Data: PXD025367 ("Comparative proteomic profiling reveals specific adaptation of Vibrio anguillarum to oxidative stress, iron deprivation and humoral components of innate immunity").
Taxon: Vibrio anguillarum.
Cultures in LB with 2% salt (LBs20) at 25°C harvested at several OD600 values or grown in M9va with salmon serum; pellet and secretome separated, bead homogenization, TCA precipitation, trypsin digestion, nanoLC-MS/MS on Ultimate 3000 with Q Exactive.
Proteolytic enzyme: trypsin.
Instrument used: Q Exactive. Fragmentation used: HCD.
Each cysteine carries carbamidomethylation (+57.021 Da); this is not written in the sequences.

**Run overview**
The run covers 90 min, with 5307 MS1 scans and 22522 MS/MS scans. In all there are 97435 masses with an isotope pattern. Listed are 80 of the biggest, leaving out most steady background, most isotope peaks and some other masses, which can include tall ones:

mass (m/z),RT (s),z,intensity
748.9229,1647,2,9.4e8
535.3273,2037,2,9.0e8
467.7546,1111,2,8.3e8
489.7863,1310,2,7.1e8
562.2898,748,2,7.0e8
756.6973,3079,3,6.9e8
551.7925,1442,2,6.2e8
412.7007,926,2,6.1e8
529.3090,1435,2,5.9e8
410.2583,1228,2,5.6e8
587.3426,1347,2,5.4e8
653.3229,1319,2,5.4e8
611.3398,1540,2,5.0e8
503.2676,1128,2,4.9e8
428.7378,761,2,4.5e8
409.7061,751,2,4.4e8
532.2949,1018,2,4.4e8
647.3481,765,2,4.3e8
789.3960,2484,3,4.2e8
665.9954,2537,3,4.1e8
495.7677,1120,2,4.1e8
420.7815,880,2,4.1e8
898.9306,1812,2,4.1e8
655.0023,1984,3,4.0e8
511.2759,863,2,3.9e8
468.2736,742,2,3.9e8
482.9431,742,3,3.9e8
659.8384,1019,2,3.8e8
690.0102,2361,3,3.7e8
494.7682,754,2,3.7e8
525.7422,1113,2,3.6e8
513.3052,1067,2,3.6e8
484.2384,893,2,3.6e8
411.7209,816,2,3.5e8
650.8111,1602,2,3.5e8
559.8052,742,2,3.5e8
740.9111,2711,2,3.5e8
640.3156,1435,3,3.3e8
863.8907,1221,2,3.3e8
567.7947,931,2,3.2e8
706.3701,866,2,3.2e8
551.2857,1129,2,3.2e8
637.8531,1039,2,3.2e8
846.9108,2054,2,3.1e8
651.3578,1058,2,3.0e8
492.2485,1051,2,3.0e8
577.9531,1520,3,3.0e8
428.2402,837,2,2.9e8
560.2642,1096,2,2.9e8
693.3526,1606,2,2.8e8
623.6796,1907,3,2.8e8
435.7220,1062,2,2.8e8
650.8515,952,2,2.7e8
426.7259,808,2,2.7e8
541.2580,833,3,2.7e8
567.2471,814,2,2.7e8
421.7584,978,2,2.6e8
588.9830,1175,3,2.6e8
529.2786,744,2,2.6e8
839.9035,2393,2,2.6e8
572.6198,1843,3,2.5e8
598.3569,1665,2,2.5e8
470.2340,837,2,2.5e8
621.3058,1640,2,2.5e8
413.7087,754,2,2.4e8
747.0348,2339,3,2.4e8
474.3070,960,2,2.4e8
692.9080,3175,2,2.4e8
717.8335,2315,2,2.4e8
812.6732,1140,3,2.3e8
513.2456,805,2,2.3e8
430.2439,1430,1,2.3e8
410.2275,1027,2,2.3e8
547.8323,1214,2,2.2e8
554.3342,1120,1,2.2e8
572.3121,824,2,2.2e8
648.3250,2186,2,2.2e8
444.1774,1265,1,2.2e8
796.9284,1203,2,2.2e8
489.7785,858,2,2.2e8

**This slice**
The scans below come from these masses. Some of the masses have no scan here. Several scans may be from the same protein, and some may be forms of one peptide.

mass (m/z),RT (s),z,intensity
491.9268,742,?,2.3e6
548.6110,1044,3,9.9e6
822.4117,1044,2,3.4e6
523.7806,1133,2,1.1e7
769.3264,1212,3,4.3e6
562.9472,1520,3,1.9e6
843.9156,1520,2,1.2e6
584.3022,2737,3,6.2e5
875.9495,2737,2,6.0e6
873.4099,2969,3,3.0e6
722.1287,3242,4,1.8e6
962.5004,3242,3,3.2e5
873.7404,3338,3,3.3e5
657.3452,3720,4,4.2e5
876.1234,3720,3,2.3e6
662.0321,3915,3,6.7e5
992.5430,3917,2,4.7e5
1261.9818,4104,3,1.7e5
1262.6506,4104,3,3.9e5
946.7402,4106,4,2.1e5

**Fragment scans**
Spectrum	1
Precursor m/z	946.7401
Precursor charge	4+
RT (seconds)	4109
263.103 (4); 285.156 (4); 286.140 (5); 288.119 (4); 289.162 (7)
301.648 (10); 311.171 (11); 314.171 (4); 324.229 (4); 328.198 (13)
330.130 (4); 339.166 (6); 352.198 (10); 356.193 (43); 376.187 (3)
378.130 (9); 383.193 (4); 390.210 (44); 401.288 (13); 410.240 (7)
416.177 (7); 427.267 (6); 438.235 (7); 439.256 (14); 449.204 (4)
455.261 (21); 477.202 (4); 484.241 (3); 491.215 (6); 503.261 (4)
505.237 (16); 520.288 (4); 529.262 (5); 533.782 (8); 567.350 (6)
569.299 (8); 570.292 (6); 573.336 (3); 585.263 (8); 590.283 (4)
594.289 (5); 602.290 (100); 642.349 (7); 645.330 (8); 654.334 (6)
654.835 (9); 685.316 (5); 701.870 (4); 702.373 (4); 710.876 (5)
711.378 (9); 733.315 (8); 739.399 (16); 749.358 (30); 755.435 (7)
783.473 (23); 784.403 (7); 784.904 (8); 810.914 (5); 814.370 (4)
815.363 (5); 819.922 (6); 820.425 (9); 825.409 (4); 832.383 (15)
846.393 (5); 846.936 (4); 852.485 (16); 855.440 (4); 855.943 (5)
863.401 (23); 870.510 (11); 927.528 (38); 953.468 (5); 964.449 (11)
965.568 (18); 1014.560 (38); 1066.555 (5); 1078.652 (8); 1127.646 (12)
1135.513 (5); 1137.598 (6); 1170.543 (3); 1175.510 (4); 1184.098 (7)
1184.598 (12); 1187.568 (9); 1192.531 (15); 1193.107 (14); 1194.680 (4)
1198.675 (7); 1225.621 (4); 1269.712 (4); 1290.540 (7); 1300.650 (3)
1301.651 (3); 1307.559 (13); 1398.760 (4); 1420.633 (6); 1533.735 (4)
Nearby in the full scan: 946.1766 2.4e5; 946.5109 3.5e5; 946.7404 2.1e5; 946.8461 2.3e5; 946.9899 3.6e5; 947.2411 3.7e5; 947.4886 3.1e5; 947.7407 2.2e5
Candidate sequences:
#1 AGQVVDDFINQLVPLLDKGDIIIDGGNTNFPDTNR: high
Annotated peaks: 289.16: y2; 390.21: y3; 505.24: y4; 602.29: y5; 301.65: y5(2+); 749.36: y6; 863.40: y7; 964.45: y8; 1135.51: y10; 1192.53: y11; 1307.56: y12; 1420.63: y13; 1533.74: y14; 1193.11: y22(2+); 356.19: b4; 455.26: b5; 570.29: b6; 685.32: b7; 832.38: b8; 1187.57: b11; 1300.65: b12; 585.26: y5-17; 1175.51: y11-17; 1290.54: y12-17; 1184.10: y22-18(2+); 1184.60: y22-17(2+); 339.17: b4-17; 438.24: b5-17; 814.37: b8-18; 815.36: b8-17; 1170.54: b11-17; 328.20: a4; 427.27: a5; 263.10: int DF; 285.16: int GQV; 286.14: int GDI; 314.17: int VVD; 324.23: int PLL; 330.13: int VDD; 376.19: int DFI; 378.13: int DDF; 416.18: int DKGD; 439.26: int PLLD; 491.22: int DDFI; 503.26: int FINQ; 567.35: int PLLDK; 1301.65: b12 iso1

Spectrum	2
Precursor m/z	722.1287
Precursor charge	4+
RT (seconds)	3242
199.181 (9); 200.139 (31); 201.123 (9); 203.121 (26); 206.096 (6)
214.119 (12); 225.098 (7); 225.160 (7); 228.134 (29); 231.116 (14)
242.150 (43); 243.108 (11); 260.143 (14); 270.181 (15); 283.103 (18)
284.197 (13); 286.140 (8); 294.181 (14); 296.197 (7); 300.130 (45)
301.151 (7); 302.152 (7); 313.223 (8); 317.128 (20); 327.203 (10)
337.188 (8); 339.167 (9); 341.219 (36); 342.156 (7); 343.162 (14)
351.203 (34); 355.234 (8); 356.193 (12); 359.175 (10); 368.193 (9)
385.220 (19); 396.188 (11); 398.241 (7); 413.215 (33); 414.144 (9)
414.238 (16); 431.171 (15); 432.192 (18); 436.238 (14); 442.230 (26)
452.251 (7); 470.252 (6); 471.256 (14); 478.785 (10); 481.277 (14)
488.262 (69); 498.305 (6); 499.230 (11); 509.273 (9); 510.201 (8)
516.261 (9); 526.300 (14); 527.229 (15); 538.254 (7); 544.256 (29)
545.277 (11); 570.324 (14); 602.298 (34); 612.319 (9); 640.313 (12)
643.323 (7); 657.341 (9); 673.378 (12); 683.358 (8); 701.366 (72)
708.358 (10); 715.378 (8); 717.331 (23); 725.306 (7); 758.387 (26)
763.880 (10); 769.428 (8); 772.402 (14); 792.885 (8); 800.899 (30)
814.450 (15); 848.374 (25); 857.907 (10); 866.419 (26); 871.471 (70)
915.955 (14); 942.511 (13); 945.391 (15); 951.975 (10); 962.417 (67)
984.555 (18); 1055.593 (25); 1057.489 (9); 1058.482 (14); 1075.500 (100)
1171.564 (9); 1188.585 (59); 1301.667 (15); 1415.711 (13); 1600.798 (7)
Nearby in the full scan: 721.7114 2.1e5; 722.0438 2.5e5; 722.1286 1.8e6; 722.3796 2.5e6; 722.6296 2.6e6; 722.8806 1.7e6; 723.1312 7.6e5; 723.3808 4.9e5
Candidate sequences:
#1 MKGDIGVIGLAVMGQNLILNMNDHGFK: high
Annotated peaks: 294.18: y2; 351.20: y3; 488.26: y4; 717.33: y6; 848.37: y7; 962.42: y8; 1075.50: y9; 538.25: y9(2+); 1188.59: y10; 1301.67: y11; 1415.71: y12; 708.36: y12(2+); 1600.80: y14; 800.90: y14(2+); 866.42: y15(2+); 915.96: y16(2+); 657.34: y25(4+); 260.14: b2; 432.19: b4; 545.28: b5; 602.30: b6; 701.37: b7; 814.45: b8; 871.47: b9; 436.24: b9(2+); 984.56: b10; 1055.59: b11; 470.25: y4-18; 945.39: y8-17; 1057.49: y9-18; 1058.48: y9-17; 1171.56: y10-17; 763.88: y13-17(2+); 857.91: y15-17(2+); 683.36: b7-18; 200.14: int NL-28; 203.12: int VM-28; 228.13: int NL; 231.12: int VM; 242.15: int GLA; 243.11: int QN; 270.18: int IGV; 284.20: int IGL; 286.14: int GDI; 300.13: int GQN; 301.15: int KGD; 302.15: int AVM; 317.13: int MGQ; 327.20: int GVIG; 341.22: int NLI; 342.16: int HGF; 343.16: int GDIG; 355.23: int IGLA; 356.19: int QNL; 359.18: int LNM; 413.22: int GQNL; 414.24: int KGDI; 431.17: int MGQN

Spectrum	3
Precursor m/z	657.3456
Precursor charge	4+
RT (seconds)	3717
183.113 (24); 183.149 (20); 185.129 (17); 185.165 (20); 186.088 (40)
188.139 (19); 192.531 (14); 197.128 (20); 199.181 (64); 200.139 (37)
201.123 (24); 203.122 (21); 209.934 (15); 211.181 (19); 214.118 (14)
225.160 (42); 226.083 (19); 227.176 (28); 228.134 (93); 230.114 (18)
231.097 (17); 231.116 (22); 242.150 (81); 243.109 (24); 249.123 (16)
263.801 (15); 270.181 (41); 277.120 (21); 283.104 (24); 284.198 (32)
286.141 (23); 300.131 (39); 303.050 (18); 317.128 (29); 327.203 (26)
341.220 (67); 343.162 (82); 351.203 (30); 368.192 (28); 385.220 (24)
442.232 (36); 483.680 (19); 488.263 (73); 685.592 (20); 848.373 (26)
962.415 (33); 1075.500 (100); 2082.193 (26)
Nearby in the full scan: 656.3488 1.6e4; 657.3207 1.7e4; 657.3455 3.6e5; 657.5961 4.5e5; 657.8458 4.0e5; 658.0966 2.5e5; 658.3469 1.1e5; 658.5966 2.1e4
Relative to scan 2, the neutral mass is about 259.13 Da lighter. The peaks in common include scan 2's y3, y4, y7, y8 and y9. Moved by the same mass: that scan's b5 to 286.14 (b3 here), b6 to 343.16 (b4 here), b7 to 442.23 (b5 here).
Candidate sequences:
#1 GDIGVIGLAVMGQNLILNMNDHGFK: fairly high
Annotated peaks: 351.20: y3; 488.26: y4; 848.37: y7; 962.42: y8; 1075.50: y9; 286.14: b3; 343.16: b4; 442.23: b5; 242.15: int GLA; 270.18: int IGV; 284.20: int IGL; 300.13: int GQN; 317.13: int MGQ; 327.20: int GVIG; 341.22: int NLI

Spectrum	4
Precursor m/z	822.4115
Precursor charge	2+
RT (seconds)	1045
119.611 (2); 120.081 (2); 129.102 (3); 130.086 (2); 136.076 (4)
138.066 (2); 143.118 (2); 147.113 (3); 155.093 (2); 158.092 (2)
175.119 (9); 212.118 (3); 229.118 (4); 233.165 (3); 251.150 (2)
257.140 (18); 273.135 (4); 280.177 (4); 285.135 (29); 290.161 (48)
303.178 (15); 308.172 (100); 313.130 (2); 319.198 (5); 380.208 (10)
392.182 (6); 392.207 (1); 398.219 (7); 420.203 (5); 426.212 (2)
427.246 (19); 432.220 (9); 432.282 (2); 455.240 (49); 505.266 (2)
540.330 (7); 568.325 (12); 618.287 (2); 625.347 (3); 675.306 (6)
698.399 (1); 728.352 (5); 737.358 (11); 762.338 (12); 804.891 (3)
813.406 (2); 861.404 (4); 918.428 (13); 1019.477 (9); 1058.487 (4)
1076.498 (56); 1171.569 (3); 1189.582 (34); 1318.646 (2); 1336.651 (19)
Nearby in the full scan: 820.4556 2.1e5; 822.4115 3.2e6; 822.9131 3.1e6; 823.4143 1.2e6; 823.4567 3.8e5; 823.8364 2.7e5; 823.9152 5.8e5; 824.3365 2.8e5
Candidate sequences:
#1 GIHFIGTGVSGGEEGAR: high
Annotated peaks: 175.12: y1; 303.18: y3; 432.22: y4; 618.29: y6; 675.31: y7; 762.34: y8; 861.40: y9; 918.43: y10; 1019.48: y11; 1076.50: y12; 1189.58: y13; 1336.65: y14; 737.36: y15(2+); 308.17: b3; 455.24: b4; 568.33: b5; 625.35: b6; 392.21: b8(2+); 158.09: y1-17; 1058.49: y12-18; 1171.57: y13-18; 1318.65: y14-18; 728.35: y15-18(2+); 290.16: b3-18; 143.12: a2; 280.18: a3; 427.25: a4; 540.33: a5; 813.41: parent-18(2+); 251.15: int IH; 257.14: int HF-28; 285.14: int HF; 398.22: int IHF; 120.08: immonium F

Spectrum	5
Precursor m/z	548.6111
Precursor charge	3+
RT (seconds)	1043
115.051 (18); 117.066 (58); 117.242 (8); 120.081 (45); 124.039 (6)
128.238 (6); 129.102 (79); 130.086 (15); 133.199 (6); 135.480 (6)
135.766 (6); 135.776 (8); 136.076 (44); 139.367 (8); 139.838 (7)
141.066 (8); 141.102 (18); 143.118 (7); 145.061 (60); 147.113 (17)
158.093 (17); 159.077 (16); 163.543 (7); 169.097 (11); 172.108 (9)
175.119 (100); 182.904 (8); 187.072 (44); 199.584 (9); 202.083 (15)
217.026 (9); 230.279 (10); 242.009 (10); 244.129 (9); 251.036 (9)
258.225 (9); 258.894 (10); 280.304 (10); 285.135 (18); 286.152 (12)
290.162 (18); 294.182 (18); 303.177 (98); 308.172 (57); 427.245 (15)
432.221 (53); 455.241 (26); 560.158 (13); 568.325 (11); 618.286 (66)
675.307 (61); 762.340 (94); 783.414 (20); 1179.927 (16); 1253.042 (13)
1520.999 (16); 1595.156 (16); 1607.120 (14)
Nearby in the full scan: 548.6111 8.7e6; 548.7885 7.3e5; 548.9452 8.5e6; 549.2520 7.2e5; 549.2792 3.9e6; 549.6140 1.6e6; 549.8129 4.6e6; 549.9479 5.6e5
The same neutral mass as scan 4, at another charge and at about the same time. The peaks in common include that scan's b4, b5, y1, y3, y4, y6, y7 and y8.
Candidate sequences:
#1 GIHFIGTGVSGGEEGAR: high
Annotated peaks: 175.12: y1; 303.18: y3; 432.22: y4; 618.29: y6; 675.31: y7; 762.34: y8; 308.17: b3; 455.24: b4; 568.33: b5; 783.41: b8; 158.09: y1-17; 286.15: y3-17; 290.16: b3-18; 143.12: a2; 427.25: a4; 115.05: int GG; 117.07: int SG-28; 141.07: int GT-18; 145.06: int SG; 159.08: int GT; 187.07: int GE; 202.08: int SGG; 244.13: int GVS; 285.14: int HF; 120.08: immonium F

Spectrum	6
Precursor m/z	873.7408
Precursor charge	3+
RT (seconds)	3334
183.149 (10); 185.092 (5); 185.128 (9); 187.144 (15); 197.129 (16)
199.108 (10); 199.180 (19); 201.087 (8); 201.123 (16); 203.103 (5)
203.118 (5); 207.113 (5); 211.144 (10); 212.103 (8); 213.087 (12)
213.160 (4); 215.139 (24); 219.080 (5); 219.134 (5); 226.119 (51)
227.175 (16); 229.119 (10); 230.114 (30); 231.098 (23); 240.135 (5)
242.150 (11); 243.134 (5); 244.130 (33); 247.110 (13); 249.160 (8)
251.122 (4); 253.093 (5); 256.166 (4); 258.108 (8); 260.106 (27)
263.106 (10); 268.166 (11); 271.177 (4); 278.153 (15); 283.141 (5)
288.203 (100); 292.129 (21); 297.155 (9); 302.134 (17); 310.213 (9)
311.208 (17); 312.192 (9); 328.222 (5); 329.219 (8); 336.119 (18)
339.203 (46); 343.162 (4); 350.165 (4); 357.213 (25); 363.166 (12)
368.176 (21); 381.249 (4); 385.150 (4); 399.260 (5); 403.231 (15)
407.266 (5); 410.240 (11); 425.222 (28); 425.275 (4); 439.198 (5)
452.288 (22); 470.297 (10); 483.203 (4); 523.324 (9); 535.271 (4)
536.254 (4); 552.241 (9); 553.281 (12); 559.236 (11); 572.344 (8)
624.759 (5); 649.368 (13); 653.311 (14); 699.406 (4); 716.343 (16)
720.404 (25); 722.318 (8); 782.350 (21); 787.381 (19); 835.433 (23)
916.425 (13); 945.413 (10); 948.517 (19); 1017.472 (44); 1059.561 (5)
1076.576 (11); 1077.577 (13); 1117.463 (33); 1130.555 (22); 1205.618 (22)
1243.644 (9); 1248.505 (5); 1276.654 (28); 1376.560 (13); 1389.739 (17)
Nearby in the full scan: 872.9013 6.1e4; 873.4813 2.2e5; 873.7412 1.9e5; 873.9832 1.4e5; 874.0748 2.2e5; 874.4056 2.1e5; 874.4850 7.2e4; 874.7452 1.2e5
Candidate sequences:
#1 MVHN[+0.9840]GIEYGDMQLITEAYQFMK: high
Annotated peaks: 278.15: y2; 425.22: y3; 553.28: y4; 716.34: y5; 787.38: y6; 916.43: y7; 1017.47: y8; 1130.56: y9; 1243.64: y10; 368.18: b3; 483.20: b4; 653.31: b6; 782.35: b7; 945.41: b8; 1117.46: b10; 559.24: b10(2+); 1248.51: b11; 624.76: b11(2+); 1376.56: b12; 535.27: y4-18; 536.25: y4-17; 350.17: b3-18; 203.12: a2; 302.13: int TEA; 310.21: int LIT-18; 328.22: int LIT; 336.12: int YGD; 363.17: int AYQ; 439.20: int YQF

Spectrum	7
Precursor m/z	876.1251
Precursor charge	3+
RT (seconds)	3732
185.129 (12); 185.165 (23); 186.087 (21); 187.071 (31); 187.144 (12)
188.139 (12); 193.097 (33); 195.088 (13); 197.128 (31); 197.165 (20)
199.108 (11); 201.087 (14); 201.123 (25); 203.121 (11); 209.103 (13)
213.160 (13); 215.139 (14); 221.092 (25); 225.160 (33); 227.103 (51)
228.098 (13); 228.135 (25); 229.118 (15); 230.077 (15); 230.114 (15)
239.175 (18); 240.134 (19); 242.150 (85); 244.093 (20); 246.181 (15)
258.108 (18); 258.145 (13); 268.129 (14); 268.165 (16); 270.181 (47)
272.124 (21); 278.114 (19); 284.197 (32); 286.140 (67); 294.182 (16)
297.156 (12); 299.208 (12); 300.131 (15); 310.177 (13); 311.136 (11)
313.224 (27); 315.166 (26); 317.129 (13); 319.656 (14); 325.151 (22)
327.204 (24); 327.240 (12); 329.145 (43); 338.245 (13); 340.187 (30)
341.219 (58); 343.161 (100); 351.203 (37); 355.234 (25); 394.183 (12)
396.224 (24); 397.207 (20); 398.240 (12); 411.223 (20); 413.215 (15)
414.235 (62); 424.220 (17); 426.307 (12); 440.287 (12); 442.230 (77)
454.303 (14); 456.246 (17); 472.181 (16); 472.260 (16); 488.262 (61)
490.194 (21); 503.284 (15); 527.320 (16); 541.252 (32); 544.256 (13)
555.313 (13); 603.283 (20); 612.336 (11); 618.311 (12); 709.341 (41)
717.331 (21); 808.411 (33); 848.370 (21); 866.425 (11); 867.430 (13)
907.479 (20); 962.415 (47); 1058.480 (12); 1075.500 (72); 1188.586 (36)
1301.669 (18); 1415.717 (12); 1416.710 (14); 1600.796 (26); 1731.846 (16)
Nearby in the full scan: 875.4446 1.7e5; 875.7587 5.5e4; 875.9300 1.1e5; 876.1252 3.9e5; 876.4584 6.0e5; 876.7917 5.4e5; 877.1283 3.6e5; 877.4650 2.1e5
The same neutral mass as scan 3, at another charge and at about the same time. The peaks in common include scan 3's b3, b4, b5, y3, y4, y7, y8 and y9.
Candidate sequences:
#1 GDIGVIGLAVMGQNLILNMNDHGFK: high
Annotated peaks: 294.18: y2; 351.20: y3; 488.26: y4; 603.28: y5; 717.33: y6; 848.37: y7; 962.42: y8; 1075.50: y9; 1188.59: y10; 1301.67: y11; 1415.72: y12; 1600.80: y14; 1731.85: y15; 866.43: y15(2+); 286.14: b3; 343.16: b4; 442.23: b5; 555.31: b6; 612.34: b7; 1058.48: y9-17; 268.13: b3-18; 325.15: b4-18; 424.22: b5-18; 258.15: a3; 315.17: a4; 414.24: a5; 527.32: a6; 242.15: int GLA; 270.18: int IGV; 284.20: int IGL; 300.13: int GQN; 317.13: int MGQ; 327.20: int GVIG; 341.22: int NLI; 355.23: int IGLA; 413.22: int GQNL; 454.30: int NLIL; 472.26: int ILNM; 1416.71: y12 iso1

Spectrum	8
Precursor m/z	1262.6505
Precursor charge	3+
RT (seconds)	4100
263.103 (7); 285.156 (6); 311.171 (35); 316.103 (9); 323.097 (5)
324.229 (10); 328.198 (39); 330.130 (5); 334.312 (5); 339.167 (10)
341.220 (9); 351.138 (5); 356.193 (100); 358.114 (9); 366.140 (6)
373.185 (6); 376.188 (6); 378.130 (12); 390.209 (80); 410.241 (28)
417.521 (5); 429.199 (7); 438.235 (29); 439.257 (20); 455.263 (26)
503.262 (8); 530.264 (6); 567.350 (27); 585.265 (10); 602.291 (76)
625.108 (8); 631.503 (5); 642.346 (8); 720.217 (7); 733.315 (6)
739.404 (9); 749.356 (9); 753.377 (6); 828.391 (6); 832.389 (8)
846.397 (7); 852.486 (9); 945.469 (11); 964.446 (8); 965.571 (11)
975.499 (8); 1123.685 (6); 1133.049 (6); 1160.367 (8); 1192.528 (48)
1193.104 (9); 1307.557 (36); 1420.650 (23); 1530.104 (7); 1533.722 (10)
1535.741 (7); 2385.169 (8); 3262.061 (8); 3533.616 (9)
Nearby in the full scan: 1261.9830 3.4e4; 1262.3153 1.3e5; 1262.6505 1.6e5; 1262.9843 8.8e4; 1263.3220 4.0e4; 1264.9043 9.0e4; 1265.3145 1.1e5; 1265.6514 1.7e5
Candidate sequences:
#1 AGQVVDDFINQLVPLLDKGDIIIDGGNTNFPDTNR with an M+2 precursor: medium
#2 AGQVVDDFIDQLVPLLDKGDIIIDGGNTNFPDTNR with an M+1 precursor: very low
Annotated peaks, taking the likeliest candidate: 390.21: y3; 602.29: y5; 749.36: y6; 964.45: y8; 1192.53: y11; 1307.56: y12; 1420.65: y13; 1533.72: y14; 2385.17: y22; 1193.10: y22(2+); 356.19: b4; 455.26: b5; 832.39: b8; 945.47: b9; 373.19: y3-17; 585.27: y5-17; 339.17: b4-17; 438.24: b5-17; 328.20: a4; 263.10: int DF; 285.16: int GQV; 324.23: int PLL; 330.13: int VDD; 341.22: int QLV; 376.19: int DFI; 378.13: int DDF; 429.20: int VVDD; 439.26: int PLLD; 503.26: int FINQ; 567.35: int PLLDK

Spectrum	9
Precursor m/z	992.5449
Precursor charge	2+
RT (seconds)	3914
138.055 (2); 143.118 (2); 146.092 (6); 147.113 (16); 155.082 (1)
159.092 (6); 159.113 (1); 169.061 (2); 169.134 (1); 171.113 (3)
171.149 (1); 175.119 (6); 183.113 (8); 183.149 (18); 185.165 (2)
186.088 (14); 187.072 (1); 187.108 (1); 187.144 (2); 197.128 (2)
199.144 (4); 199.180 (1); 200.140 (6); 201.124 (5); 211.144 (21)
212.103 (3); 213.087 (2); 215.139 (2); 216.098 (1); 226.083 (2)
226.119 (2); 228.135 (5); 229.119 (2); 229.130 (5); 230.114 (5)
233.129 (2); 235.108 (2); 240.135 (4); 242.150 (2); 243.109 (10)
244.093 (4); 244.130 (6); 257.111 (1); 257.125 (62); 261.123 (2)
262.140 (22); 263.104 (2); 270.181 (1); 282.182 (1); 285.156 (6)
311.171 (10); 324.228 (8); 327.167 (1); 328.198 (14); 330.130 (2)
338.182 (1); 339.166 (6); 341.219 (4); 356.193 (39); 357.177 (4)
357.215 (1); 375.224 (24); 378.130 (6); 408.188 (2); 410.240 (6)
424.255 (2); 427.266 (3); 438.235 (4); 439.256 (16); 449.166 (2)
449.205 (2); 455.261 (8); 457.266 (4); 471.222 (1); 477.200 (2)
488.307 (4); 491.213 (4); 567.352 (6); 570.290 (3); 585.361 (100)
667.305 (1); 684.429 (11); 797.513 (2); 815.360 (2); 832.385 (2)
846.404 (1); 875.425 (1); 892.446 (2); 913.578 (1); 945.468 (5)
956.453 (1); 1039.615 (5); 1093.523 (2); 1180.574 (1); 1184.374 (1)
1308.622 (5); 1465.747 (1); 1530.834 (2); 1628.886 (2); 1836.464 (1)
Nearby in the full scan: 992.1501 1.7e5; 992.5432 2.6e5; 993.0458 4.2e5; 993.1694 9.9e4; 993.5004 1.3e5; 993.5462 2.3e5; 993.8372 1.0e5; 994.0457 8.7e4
Against scan 1, this peptide measures about 1799.86 Da lighter. The peaks in common include that scan's b4, b5, b6 and b8.
Candidate sequences:
#1 AGQVVDDFINQLVPLLDK: high
Annotated peaks: 147.11: y1; 262.14: y2; 375.22: y3; 488.31: y4; 585.36: y5; 684.43: y6; 797.51: y7; 1039.62: y9; 1628.89: y14; 257.13: b3; 356.19: b4; 455.26: b5; 570.29: b6; 832.39: b8; 945.47: b9; 244.13: y2-18; 357.22: y3-18; 567.35: y5-18; 338.18: b4-18; 339.17: b4-17; 438.24: b5-17; 667.31: b7-18; 815.36: b8-17; 229.13: a3; 328.20: a4; 427.27: a5; 169.13: int VP-28; 171.15: int VV-28; 183.15: int PL-28; 186.09: int GQ; 197.13: int VP; 199.14: int VV; 200.14: int QV-28; 201.12: int LD-28; 211.14: int PL; 228.14: int QV; 229.12: int LD; 235.11: int DF-28; 242.15: int QL; 243.11: int NQ; 263.10: int DF; 285.16: int GQV; 324.23: int PLL; 330.13: int VDD; 341.22: int QLV; 378.13: int DDF; 439.26: int PLLD; 477.20: int VDDF; 491.21: int DDFI

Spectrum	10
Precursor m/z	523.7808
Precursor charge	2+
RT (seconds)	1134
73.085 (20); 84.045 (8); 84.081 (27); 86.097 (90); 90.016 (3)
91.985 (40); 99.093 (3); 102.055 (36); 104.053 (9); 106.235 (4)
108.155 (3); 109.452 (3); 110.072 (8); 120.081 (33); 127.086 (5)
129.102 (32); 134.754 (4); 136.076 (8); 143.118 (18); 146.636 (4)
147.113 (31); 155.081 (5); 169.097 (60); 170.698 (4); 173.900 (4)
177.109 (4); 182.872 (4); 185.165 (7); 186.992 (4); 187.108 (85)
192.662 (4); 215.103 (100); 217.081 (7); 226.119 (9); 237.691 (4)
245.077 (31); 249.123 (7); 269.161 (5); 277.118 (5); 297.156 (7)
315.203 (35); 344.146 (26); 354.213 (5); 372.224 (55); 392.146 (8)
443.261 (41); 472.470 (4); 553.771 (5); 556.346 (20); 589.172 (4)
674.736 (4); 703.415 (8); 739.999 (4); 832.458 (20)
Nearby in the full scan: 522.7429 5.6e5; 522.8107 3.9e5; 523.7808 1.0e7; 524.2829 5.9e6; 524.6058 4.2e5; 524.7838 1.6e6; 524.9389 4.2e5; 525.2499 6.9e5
Candidate sequences:
#1 VDEFLAGPAK: high
Annotated peaks: 147.11: y1; 315.20: y3; 372.22: y4; 443.26: y5; 556.35: y6; 703.42: y7; 832.46: y8; 215.10: b2; 344.15: b3; 129.10: y1-18; 354.21: y4-18; 187.11: a2; 127.09: int GP-28; 155.08: int GP; 169.10: int PA; 217.08: int DE-28; 226.12: int AGP; 245.08: int DE; 249.12: int EF-28; 277.12: int EF; 297.16: int AGPA; 392.15: int DEF; 84.05: immonium E-18; 84.08: immonium K-17; 86.10: immonium L/I; 102.06: immonium E; 120.08: immonium F

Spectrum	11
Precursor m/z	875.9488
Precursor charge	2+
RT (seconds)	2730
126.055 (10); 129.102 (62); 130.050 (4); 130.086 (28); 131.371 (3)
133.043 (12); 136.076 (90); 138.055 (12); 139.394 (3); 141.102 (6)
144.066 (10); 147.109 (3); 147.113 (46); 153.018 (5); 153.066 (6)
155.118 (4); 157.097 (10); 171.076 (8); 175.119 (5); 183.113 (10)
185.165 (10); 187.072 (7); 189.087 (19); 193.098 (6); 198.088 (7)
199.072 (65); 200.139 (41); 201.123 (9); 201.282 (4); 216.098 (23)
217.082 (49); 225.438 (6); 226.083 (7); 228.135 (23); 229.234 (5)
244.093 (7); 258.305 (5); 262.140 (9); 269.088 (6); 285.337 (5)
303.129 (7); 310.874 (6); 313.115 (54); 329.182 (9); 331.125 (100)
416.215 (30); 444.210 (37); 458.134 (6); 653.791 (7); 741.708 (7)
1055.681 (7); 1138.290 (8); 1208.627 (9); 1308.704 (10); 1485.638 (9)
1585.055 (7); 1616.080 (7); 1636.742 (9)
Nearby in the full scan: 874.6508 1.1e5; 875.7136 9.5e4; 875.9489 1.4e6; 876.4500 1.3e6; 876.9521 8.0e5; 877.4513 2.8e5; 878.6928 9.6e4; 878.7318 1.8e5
Candidate sequences:
#1 DTNIVGAYSLQDLVDK: fairly high
Annotated peaks: 147.11: y1; 262.14: y2; 1208.63: y11; 217.08: b2; 331.13: b3; 444.21: b4; 129.10: y1-18; 130.09: y1-17; 199.07: b2-18; 313.12: b3-18; 189.09: a2; 303.13: a3; 416.22: a4; 157.10: int VG; 183.11: int SL-18; 198.09: int TN-18; 200.14: int NI-28; 201.12: int SL; 216.10: int TN; 228.14: int NI; 244.09: int QD; 329.18: int TNI; 136.08: immonium Y

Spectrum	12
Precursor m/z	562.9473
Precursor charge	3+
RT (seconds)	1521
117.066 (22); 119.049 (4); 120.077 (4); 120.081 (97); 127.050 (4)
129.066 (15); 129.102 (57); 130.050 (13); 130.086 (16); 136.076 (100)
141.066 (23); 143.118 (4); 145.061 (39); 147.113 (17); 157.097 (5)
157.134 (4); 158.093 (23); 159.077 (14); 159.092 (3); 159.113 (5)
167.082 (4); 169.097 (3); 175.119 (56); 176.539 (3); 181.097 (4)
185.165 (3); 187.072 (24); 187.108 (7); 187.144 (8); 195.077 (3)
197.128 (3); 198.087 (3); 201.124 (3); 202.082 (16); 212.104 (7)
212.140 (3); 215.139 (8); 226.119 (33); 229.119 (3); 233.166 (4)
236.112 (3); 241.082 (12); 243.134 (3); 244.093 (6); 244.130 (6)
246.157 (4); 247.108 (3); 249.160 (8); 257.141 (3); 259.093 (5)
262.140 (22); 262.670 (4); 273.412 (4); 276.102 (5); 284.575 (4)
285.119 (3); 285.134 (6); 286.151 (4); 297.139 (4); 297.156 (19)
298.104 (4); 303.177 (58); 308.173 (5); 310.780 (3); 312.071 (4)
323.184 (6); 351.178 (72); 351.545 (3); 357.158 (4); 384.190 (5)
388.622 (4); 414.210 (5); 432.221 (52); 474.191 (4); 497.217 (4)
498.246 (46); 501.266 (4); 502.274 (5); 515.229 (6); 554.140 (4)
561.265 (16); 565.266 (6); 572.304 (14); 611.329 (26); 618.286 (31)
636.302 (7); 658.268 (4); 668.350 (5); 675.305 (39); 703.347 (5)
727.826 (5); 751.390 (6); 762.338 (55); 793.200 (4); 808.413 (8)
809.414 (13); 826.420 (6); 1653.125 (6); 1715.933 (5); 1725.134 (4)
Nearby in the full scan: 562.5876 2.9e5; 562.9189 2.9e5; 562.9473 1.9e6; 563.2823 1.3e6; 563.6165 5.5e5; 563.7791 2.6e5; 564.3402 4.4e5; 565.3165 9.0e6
Relative to scan 5, the neutral mass is about 43.01 Da heavier. The peaks in common include that scan's y1, y3, y4, y6, y7 and y8. Shifted by that mass: scan 5's b3 to 351.18, b4 to 498.25, b5 to 611.33, b8 to 826.42.
Candidate sequences:
#1 [+43.0058]-GIHFIGTGVSGGEEGAR: fairly high
Annotated peaks: 175.12: y1; 246.16: y2; 303.18: y3; 432.22: y4; 561.27: y5; 618.29: y6; 675.31: y7; 762.34: y8; 351.18: b3; 498.25: b4; 611.33: b5; 668.35: b6; 826.42: b8; 158.09: y1-17; 286.15: y3-17; 414.21: y4-18; 751.39: b7-18; 808.41: b8-18; 323.18: a3; 117.07: int SG-28; 127.05: int SG-18; 129.07: int GA; 129.10: int GV-28; 141.07: int GT-18; 145.06: int SG; 157.10: int GV; 159.08: int GT; 159.11: int VS-28; 169.10: int VS-18; 187.07: int GE; 187.11: int VS; 202.08: int SGG; 226.12: int GVS-18; 241.08: int EE-18; 244.09: int GGE; 244.13: int GVS; 257.14: int HF-28; 259.09: int EE; 285.13: int HF; 120.08: immonium F

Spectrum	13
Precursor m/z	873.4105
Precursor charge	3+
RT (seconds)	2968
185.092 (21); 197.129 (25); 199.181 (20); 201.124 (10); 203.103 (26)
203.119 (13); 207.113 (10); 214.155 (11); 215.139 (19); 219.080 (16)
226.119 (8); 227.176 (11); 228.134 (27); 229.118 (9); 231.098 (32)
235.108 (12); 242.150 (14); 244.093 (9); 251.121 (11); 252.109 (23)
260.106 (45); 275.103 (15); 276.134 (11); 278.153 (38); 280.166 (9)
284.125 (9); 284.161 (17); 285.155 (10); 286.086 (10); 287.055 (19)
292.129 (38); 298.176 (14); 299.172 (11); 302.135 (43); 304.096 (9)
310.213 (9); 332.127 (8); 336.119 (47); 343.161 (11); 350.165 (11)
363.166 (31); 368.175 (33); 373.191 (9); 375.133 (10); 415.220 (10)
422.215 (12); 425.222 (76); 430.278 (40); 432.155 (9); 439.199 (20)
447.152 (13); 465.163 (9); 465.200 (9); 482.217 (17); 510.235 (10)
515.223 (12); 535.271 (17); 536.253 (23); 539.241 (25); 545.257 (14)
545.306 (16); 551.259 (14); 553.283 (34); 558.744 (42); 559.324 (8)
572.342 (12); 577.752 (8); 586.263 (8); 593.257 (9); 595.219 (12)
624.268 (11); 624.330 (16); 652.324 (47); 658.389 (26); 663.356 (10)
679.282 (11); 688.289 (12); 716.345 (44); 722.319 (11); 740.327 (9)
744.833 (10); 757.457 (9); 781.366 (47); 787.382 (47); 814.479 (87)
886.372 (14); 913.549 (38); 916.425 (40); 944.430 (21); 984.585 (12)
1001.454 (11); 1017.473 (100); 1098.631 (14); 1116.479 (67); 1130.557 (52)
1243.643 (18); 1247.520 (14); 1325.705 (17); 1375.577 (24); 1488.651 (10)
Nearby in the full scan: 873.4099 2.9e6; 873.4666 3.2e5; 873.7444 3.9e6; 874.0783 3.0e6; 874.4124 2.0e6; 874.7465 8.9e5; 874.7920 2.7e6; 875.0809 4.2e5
Compared with scan 6, the neutral mass is about 0.99 Da lighter. Shared peaks include that scan's y3, y4, y5, y6, y7, y8, y9 and y10. Moved by the same mass: scan 6's b4 to 482.22, b6 to 652.32, b7 to 781.37, b8 to 944.43, b10 to 1116.48.
Candidate sequences:
#1 MVHNGIEYGDMQLITEAYQFMK: high
Annotated peaks: 278.15: y2; 425.22: y3; 553.28: y4; 716.35: y5; 787.38: y6; 916.43: y7; 1017.47: y8; 1130.56: y9; 1243.64: y10; 368.18: b3; 482.22: b4; 539.24: b5; 652.32: b6; 781.37: b7; 944.43: b8; 1001.45: b9; 1116.48: b10; 558.74: b10(2+); 1247.52: b11; 624.27: b11(2+); 1375.58: b12; 688.29: b12(2+); 1488.65: b13; 744.83: b13(2+); 535.27: y4-18; 536.25: y4-17; 350.17: b3-18; 679.28: b12-18(2+); 203.12: a2; 624.33: a6; 197.13: int IT-18; 199.18: int LI-28; 203.10: int TE-28; 207.11: int AY-28; 214.16: int QL-28; 215.14: int IT; 227.18: int LI; 231.10: int TE; 235.11: int AY; 242.15: int QL; 252.11: int HN; 260.11: int MQ; 276.13: int QF; 284.13: int TEA-18; 285.16: int NGI; 292.13: int YQ; 302.14: int TEA; 304.10: int GDM; 336.12: int YGD; 363.17: int AYQ; 373.19: int MQL; 375.13: int DMQ; 415.22: int ITEA; 422.22: int HNGI; 432.16: int GDMQ; 439.20: int YQF; 465.16: int EYGD; 465.20: int TEAY; 510.24: int AYQF

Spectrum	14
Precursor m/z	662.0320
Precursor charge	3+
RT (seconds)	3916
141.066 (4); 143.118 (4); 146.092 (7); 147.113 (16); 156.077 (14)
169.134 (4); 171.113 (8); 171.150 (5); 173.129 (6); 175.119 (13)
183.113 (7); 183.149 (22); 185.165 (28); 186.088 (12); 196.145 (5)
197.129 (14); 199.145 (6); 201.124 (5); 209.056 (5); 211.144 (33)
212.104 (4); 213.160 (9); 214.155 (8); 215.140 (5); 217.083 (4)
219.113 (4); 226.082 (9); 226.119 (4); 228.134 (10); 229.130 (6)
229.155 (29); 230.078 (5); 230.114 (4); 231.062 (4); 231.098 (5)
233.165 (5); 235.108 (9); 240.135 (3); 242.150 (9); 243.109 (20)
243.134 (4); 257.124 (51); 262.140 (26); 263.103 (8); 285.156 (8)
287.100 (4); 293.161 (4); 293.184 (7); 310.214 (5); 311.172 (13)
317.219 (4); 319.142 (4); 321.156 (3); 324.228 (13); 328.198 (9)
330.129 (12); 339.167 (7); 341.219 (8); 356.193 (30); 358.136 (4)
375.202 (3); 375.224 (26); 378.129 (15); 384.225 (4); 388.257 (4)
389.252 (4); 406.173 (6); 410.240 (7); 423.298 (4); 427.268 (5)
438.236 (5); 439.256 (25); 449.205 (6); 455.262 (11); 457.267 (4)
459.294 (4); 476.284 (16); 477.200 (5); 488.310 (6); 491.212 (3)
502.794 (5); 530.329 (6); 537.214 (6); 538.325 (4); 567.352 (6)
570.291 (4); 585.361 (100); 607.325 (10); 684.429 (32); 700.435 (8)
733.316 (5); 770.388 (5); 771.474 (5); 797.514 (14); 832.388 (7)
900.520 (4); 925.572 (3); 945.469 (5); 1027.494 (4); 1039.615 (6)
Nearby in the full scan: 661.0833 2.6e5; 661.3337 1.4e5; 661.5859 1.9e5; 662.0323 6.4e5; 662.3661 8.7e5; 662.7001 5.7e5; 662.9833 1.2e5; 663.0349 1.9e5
Same neutral mass as scan 9, in a different charge state and at about the same time. Recurring here: that scan's y1, y2, y3, y4, y5, y6, y7 and y9.
Candidate sequences:
#1 AGQVVDDFINQLVPLLDK: high
Annotated peaks: 147.11: y1; 262.14: y2; 375.22: y3; 488.31: y4; 585.36: y5; 293.18: y5(2+); 684.43: y6; 797.51: y7; 925.57: y8; 1039.62: y9; 257.12: b3; 356.19: b4; 455.26: b5; 570.29: b6; 832.39: b8; 945.47: b9; 567.35: y5-18; 339.17: b4-17; 438.24: b5-17; 229.13: a3; 328.20: a4; 427.27: a5; 285.16: int GQV; 310.21: int LVP; 324.23: int PLL; 330.13: int VDD; 341.22: int QLV; 375.20: int FIN; 378.13: int DDF; 384.23: int GQVV; 423.30: int LVPL; 439.26: int PLLD; 477.20: int VDDF; 491.21: int DDFI

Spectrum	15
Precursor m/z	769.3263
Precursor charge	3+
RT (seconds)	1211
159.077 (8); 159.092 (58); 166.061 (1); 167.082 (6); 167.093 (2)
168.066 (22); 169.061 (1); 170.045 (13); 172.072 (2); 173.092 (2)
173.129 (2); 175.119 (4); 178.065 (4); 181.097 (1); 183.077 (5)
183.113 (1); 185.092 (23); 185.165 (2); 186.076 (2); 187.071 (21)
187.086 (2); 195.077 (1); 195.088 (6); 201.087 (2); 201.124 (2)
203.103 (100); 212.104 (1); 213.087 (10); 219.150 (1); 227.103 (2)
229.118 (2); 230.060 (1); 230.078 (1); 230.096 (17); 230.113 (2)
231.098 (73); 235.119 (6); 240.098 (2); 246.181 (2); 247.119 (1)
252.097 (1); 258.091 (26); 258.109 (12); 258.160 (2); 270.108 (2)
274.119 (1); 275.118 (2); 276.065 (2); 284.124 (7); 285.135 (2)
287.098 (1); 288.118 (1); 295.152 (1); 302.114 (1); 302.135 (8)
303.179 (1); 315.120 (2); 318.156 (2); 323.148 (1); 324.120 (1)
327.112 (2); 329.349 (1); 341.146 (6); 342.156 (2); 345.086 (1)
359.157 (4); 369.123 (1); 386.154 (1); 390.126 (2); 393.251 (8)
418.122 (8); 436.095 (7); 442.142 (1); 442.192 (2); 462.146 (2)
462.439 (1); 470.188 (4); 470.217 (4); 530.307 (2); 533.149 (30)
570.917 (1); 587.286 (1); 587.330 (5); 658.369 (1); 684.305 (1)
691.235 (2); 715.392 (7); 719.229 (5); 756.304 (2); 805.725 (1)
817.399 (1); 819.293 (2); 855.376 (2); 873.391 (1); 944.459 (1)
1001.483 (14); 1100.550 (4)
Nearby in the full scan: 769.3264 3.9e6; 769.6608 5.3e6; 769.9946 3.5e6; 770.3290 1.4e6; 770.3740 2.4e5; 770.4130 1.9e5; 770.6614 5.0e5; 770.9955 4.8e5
Candidate sequences:
#1 TEAGEPCCDWVGNDGAGHFVK: high
Annotated peaks: 246.18: y2; 393.25: y3; 530.31: y4; 587.33: y5; 658.37: y6; 715.39: y7; 944.46: y9; 1001.48: y10; 1100.55: y11; 231.10: b2; 302.14: b3; 359.16: b4; 213.09: b2-18; 284.12: b3-18; 341.15: b4-18; 470.19: b5-18; 203.10: a2; 159.08: int GE-28; 167.09: int GH-28; 169.06: int GE-18; 172.07: int GN; 173.09: int EA-28; 183.08: int EA-18; 187.07: int GE; 195.09: int GH; 201.09: int EA; 227.10: int EP; 230.08: int ND; 230.10: int PC-28; 240.10: int EAG-18; 258.09: int PC; 258.11: int EAG; 274.12: int DW-28; 276.07: int CD; 285.14: int HF; 287.10: int GND; 302.11: int DW; 323.15: int GAGH; 342.16: int GHF; 418.12: int PCC; 436.10: int CCD; 462.15: int CDW; 533.15: int PCCD; 719.23: int PCCDW; 159.09: immonium W

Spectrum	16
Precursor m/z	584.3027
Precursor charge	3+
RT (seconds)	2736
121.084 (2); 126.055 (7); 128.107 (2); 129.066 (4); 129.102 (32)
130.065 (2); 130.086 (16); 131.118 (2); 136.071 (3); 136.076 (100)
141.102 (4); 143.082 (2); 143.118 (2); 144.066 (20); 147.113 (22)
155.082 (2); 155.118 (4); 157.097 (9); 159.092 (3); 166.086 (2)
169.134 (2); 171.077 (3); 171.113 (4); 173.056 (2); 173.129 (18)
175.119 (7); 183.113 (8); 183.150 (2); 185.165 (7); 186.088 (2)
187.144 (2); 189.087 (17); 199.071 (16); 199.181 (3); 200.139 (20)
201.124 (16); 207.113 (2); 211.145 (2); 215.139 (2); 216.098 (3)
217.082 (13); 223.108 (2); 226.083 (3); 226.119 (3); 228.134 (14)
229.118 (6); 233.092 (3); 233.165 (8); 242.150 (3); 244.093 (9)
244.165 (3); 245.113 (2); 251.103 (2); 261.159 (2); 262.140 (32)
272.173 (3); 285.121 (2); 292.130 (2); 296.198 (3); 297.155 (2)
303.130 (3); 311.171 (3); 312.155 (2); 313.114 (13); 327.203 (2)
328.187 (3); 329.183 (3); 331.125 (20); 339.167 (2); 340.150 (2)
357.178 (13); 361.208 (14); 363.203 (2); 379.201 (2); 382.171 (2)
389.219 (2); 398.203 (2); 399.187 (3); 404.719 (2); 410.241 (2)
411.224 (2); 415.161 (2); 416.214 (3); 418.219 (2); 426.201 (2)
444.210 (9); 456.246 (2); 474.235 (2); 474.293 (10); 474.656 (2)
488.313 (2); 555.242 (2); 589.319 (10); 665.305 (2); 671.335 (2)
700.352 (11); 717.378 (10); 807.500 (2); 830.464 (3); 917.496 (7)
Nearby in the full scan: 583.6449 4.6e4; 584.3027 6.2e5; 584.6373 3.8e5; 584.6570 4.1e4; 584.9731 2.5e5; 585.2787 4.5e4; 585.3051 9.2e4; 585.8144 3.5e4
The same neutral mass as scan 11, in a different charge state and at about the same time. Recurring here: scan 11's b2, b3, b4, y1 and y2.
Candidate sequences:
#1 DTNIVGAYSLQDLVDK: high
Annotated peaks: 147.11: y1; 262.14: y2; 361.21: y3; 474.29: y4; 589.32: y5; 717.38: y6; 830.46: y7; 917.50: y8; 217.08: b2; 331.13: b3; 444.21: b4; 671.34: b7; 129.10: y1-18; 130.09: y1-17; 245.11: y2-17; 700.35: y6-17; 199.07: b2-18; 313.11: b3-18; 426.20: b4-18; 189.09: a2; 303.13: a3; 416.21: a4; 129.07: int GA; 157.10: int VG; 173.13: int SL-28; 183.11: int SL-18; 200.14: int NI-28; 201.12: int SL; 216.10: int TN; 223.11: int YS-28; 228.13: int NI; 229.12: int DL; 233.09: int YS-18; 242.15: int LQ; 244.09: int QD; 251.10: int YS; 292.13: int GAY; 311.17: int TNI-18; 327.20: int NIV; 328.19: int DLV; 329.18: int TNI; 357.18: int LQD; 456.25: int QDLV; 136.08: immonium Y

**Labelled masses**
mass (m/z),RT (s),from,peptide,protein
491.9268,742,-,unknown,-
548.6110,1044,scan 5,GIHFIGTGVSGGEEGAR,gnd
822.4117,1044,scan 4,GIHFIGTGVSGGEEGAR,gnd
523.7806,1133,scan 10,VDEFLAGPAK,gnd
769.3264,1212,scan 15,TEAGEPCCDWVGNDGAGHFVK,gnd
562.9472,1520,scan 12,[+43.0058]-GIHFIGTGVSGGEEGAR,gnd
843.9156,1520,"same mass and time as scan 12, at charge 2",[+43.0058]-GIHFIGTGVSGGEEGAR,gnd
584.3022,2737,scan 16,DTNIVGAYSLQDLVDK,gnd
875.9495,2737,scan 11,DTNIVGAYSLQDLVDK,gnd
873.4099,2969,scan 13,MVHNGIEYGDMQLITEAYQFMK,gnd
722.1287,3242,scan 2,MKGDIGVIGLAVMGQNLILNMNDHGFK,gnd
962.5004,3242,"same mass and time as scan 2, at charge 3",MKGDIGVIGLAVMGQNLILNMNDHGFK,gnd
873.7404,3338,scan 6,MVHN[+0.9840]GIEYGDMQLITEAYQFMK,gnd
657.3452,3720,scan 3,GDIGVIGLAVMGQNLILNMNDHGFK,gnd
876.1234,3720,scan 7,GDIGVIGLAVMGQNLILNMNDHGFK,gnd
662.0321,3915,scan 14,AGQVVDDFINQLVPLLDK,gnd
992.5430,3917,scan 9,AGQVVDDFINQLVPLLDK,gnd
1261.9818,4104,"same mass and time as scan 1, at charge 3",AGQVVDDFINQLVPLLDKGDIIIDGGNTNFPDTNR,gnd
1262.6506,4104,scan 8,AGQVVDDFINQLVPLLDKGDIIIDGGNTNFPDTNR with an M+2 precursor (uncertain),"gnd, if the peptide is right"
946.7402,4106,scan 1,AGQVVDDFINQLVPLLDKGDIIIDGGNTNFPDTNR,gnd

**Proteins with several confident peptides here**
- Scans 1, 2, 3, 4, 5, 6, 7, 9, 10, 11, 12, 13, 14, 15 and 16: 9 peptides of 6-phosphogluconate dehydrogenase, decarboxylating (gnd, A0AAW4ALD8). These scans cover residues 1-27, 38-63, 76-110, 119-135 and 163-205 of its 482 residues. Scan 8 may belong here too.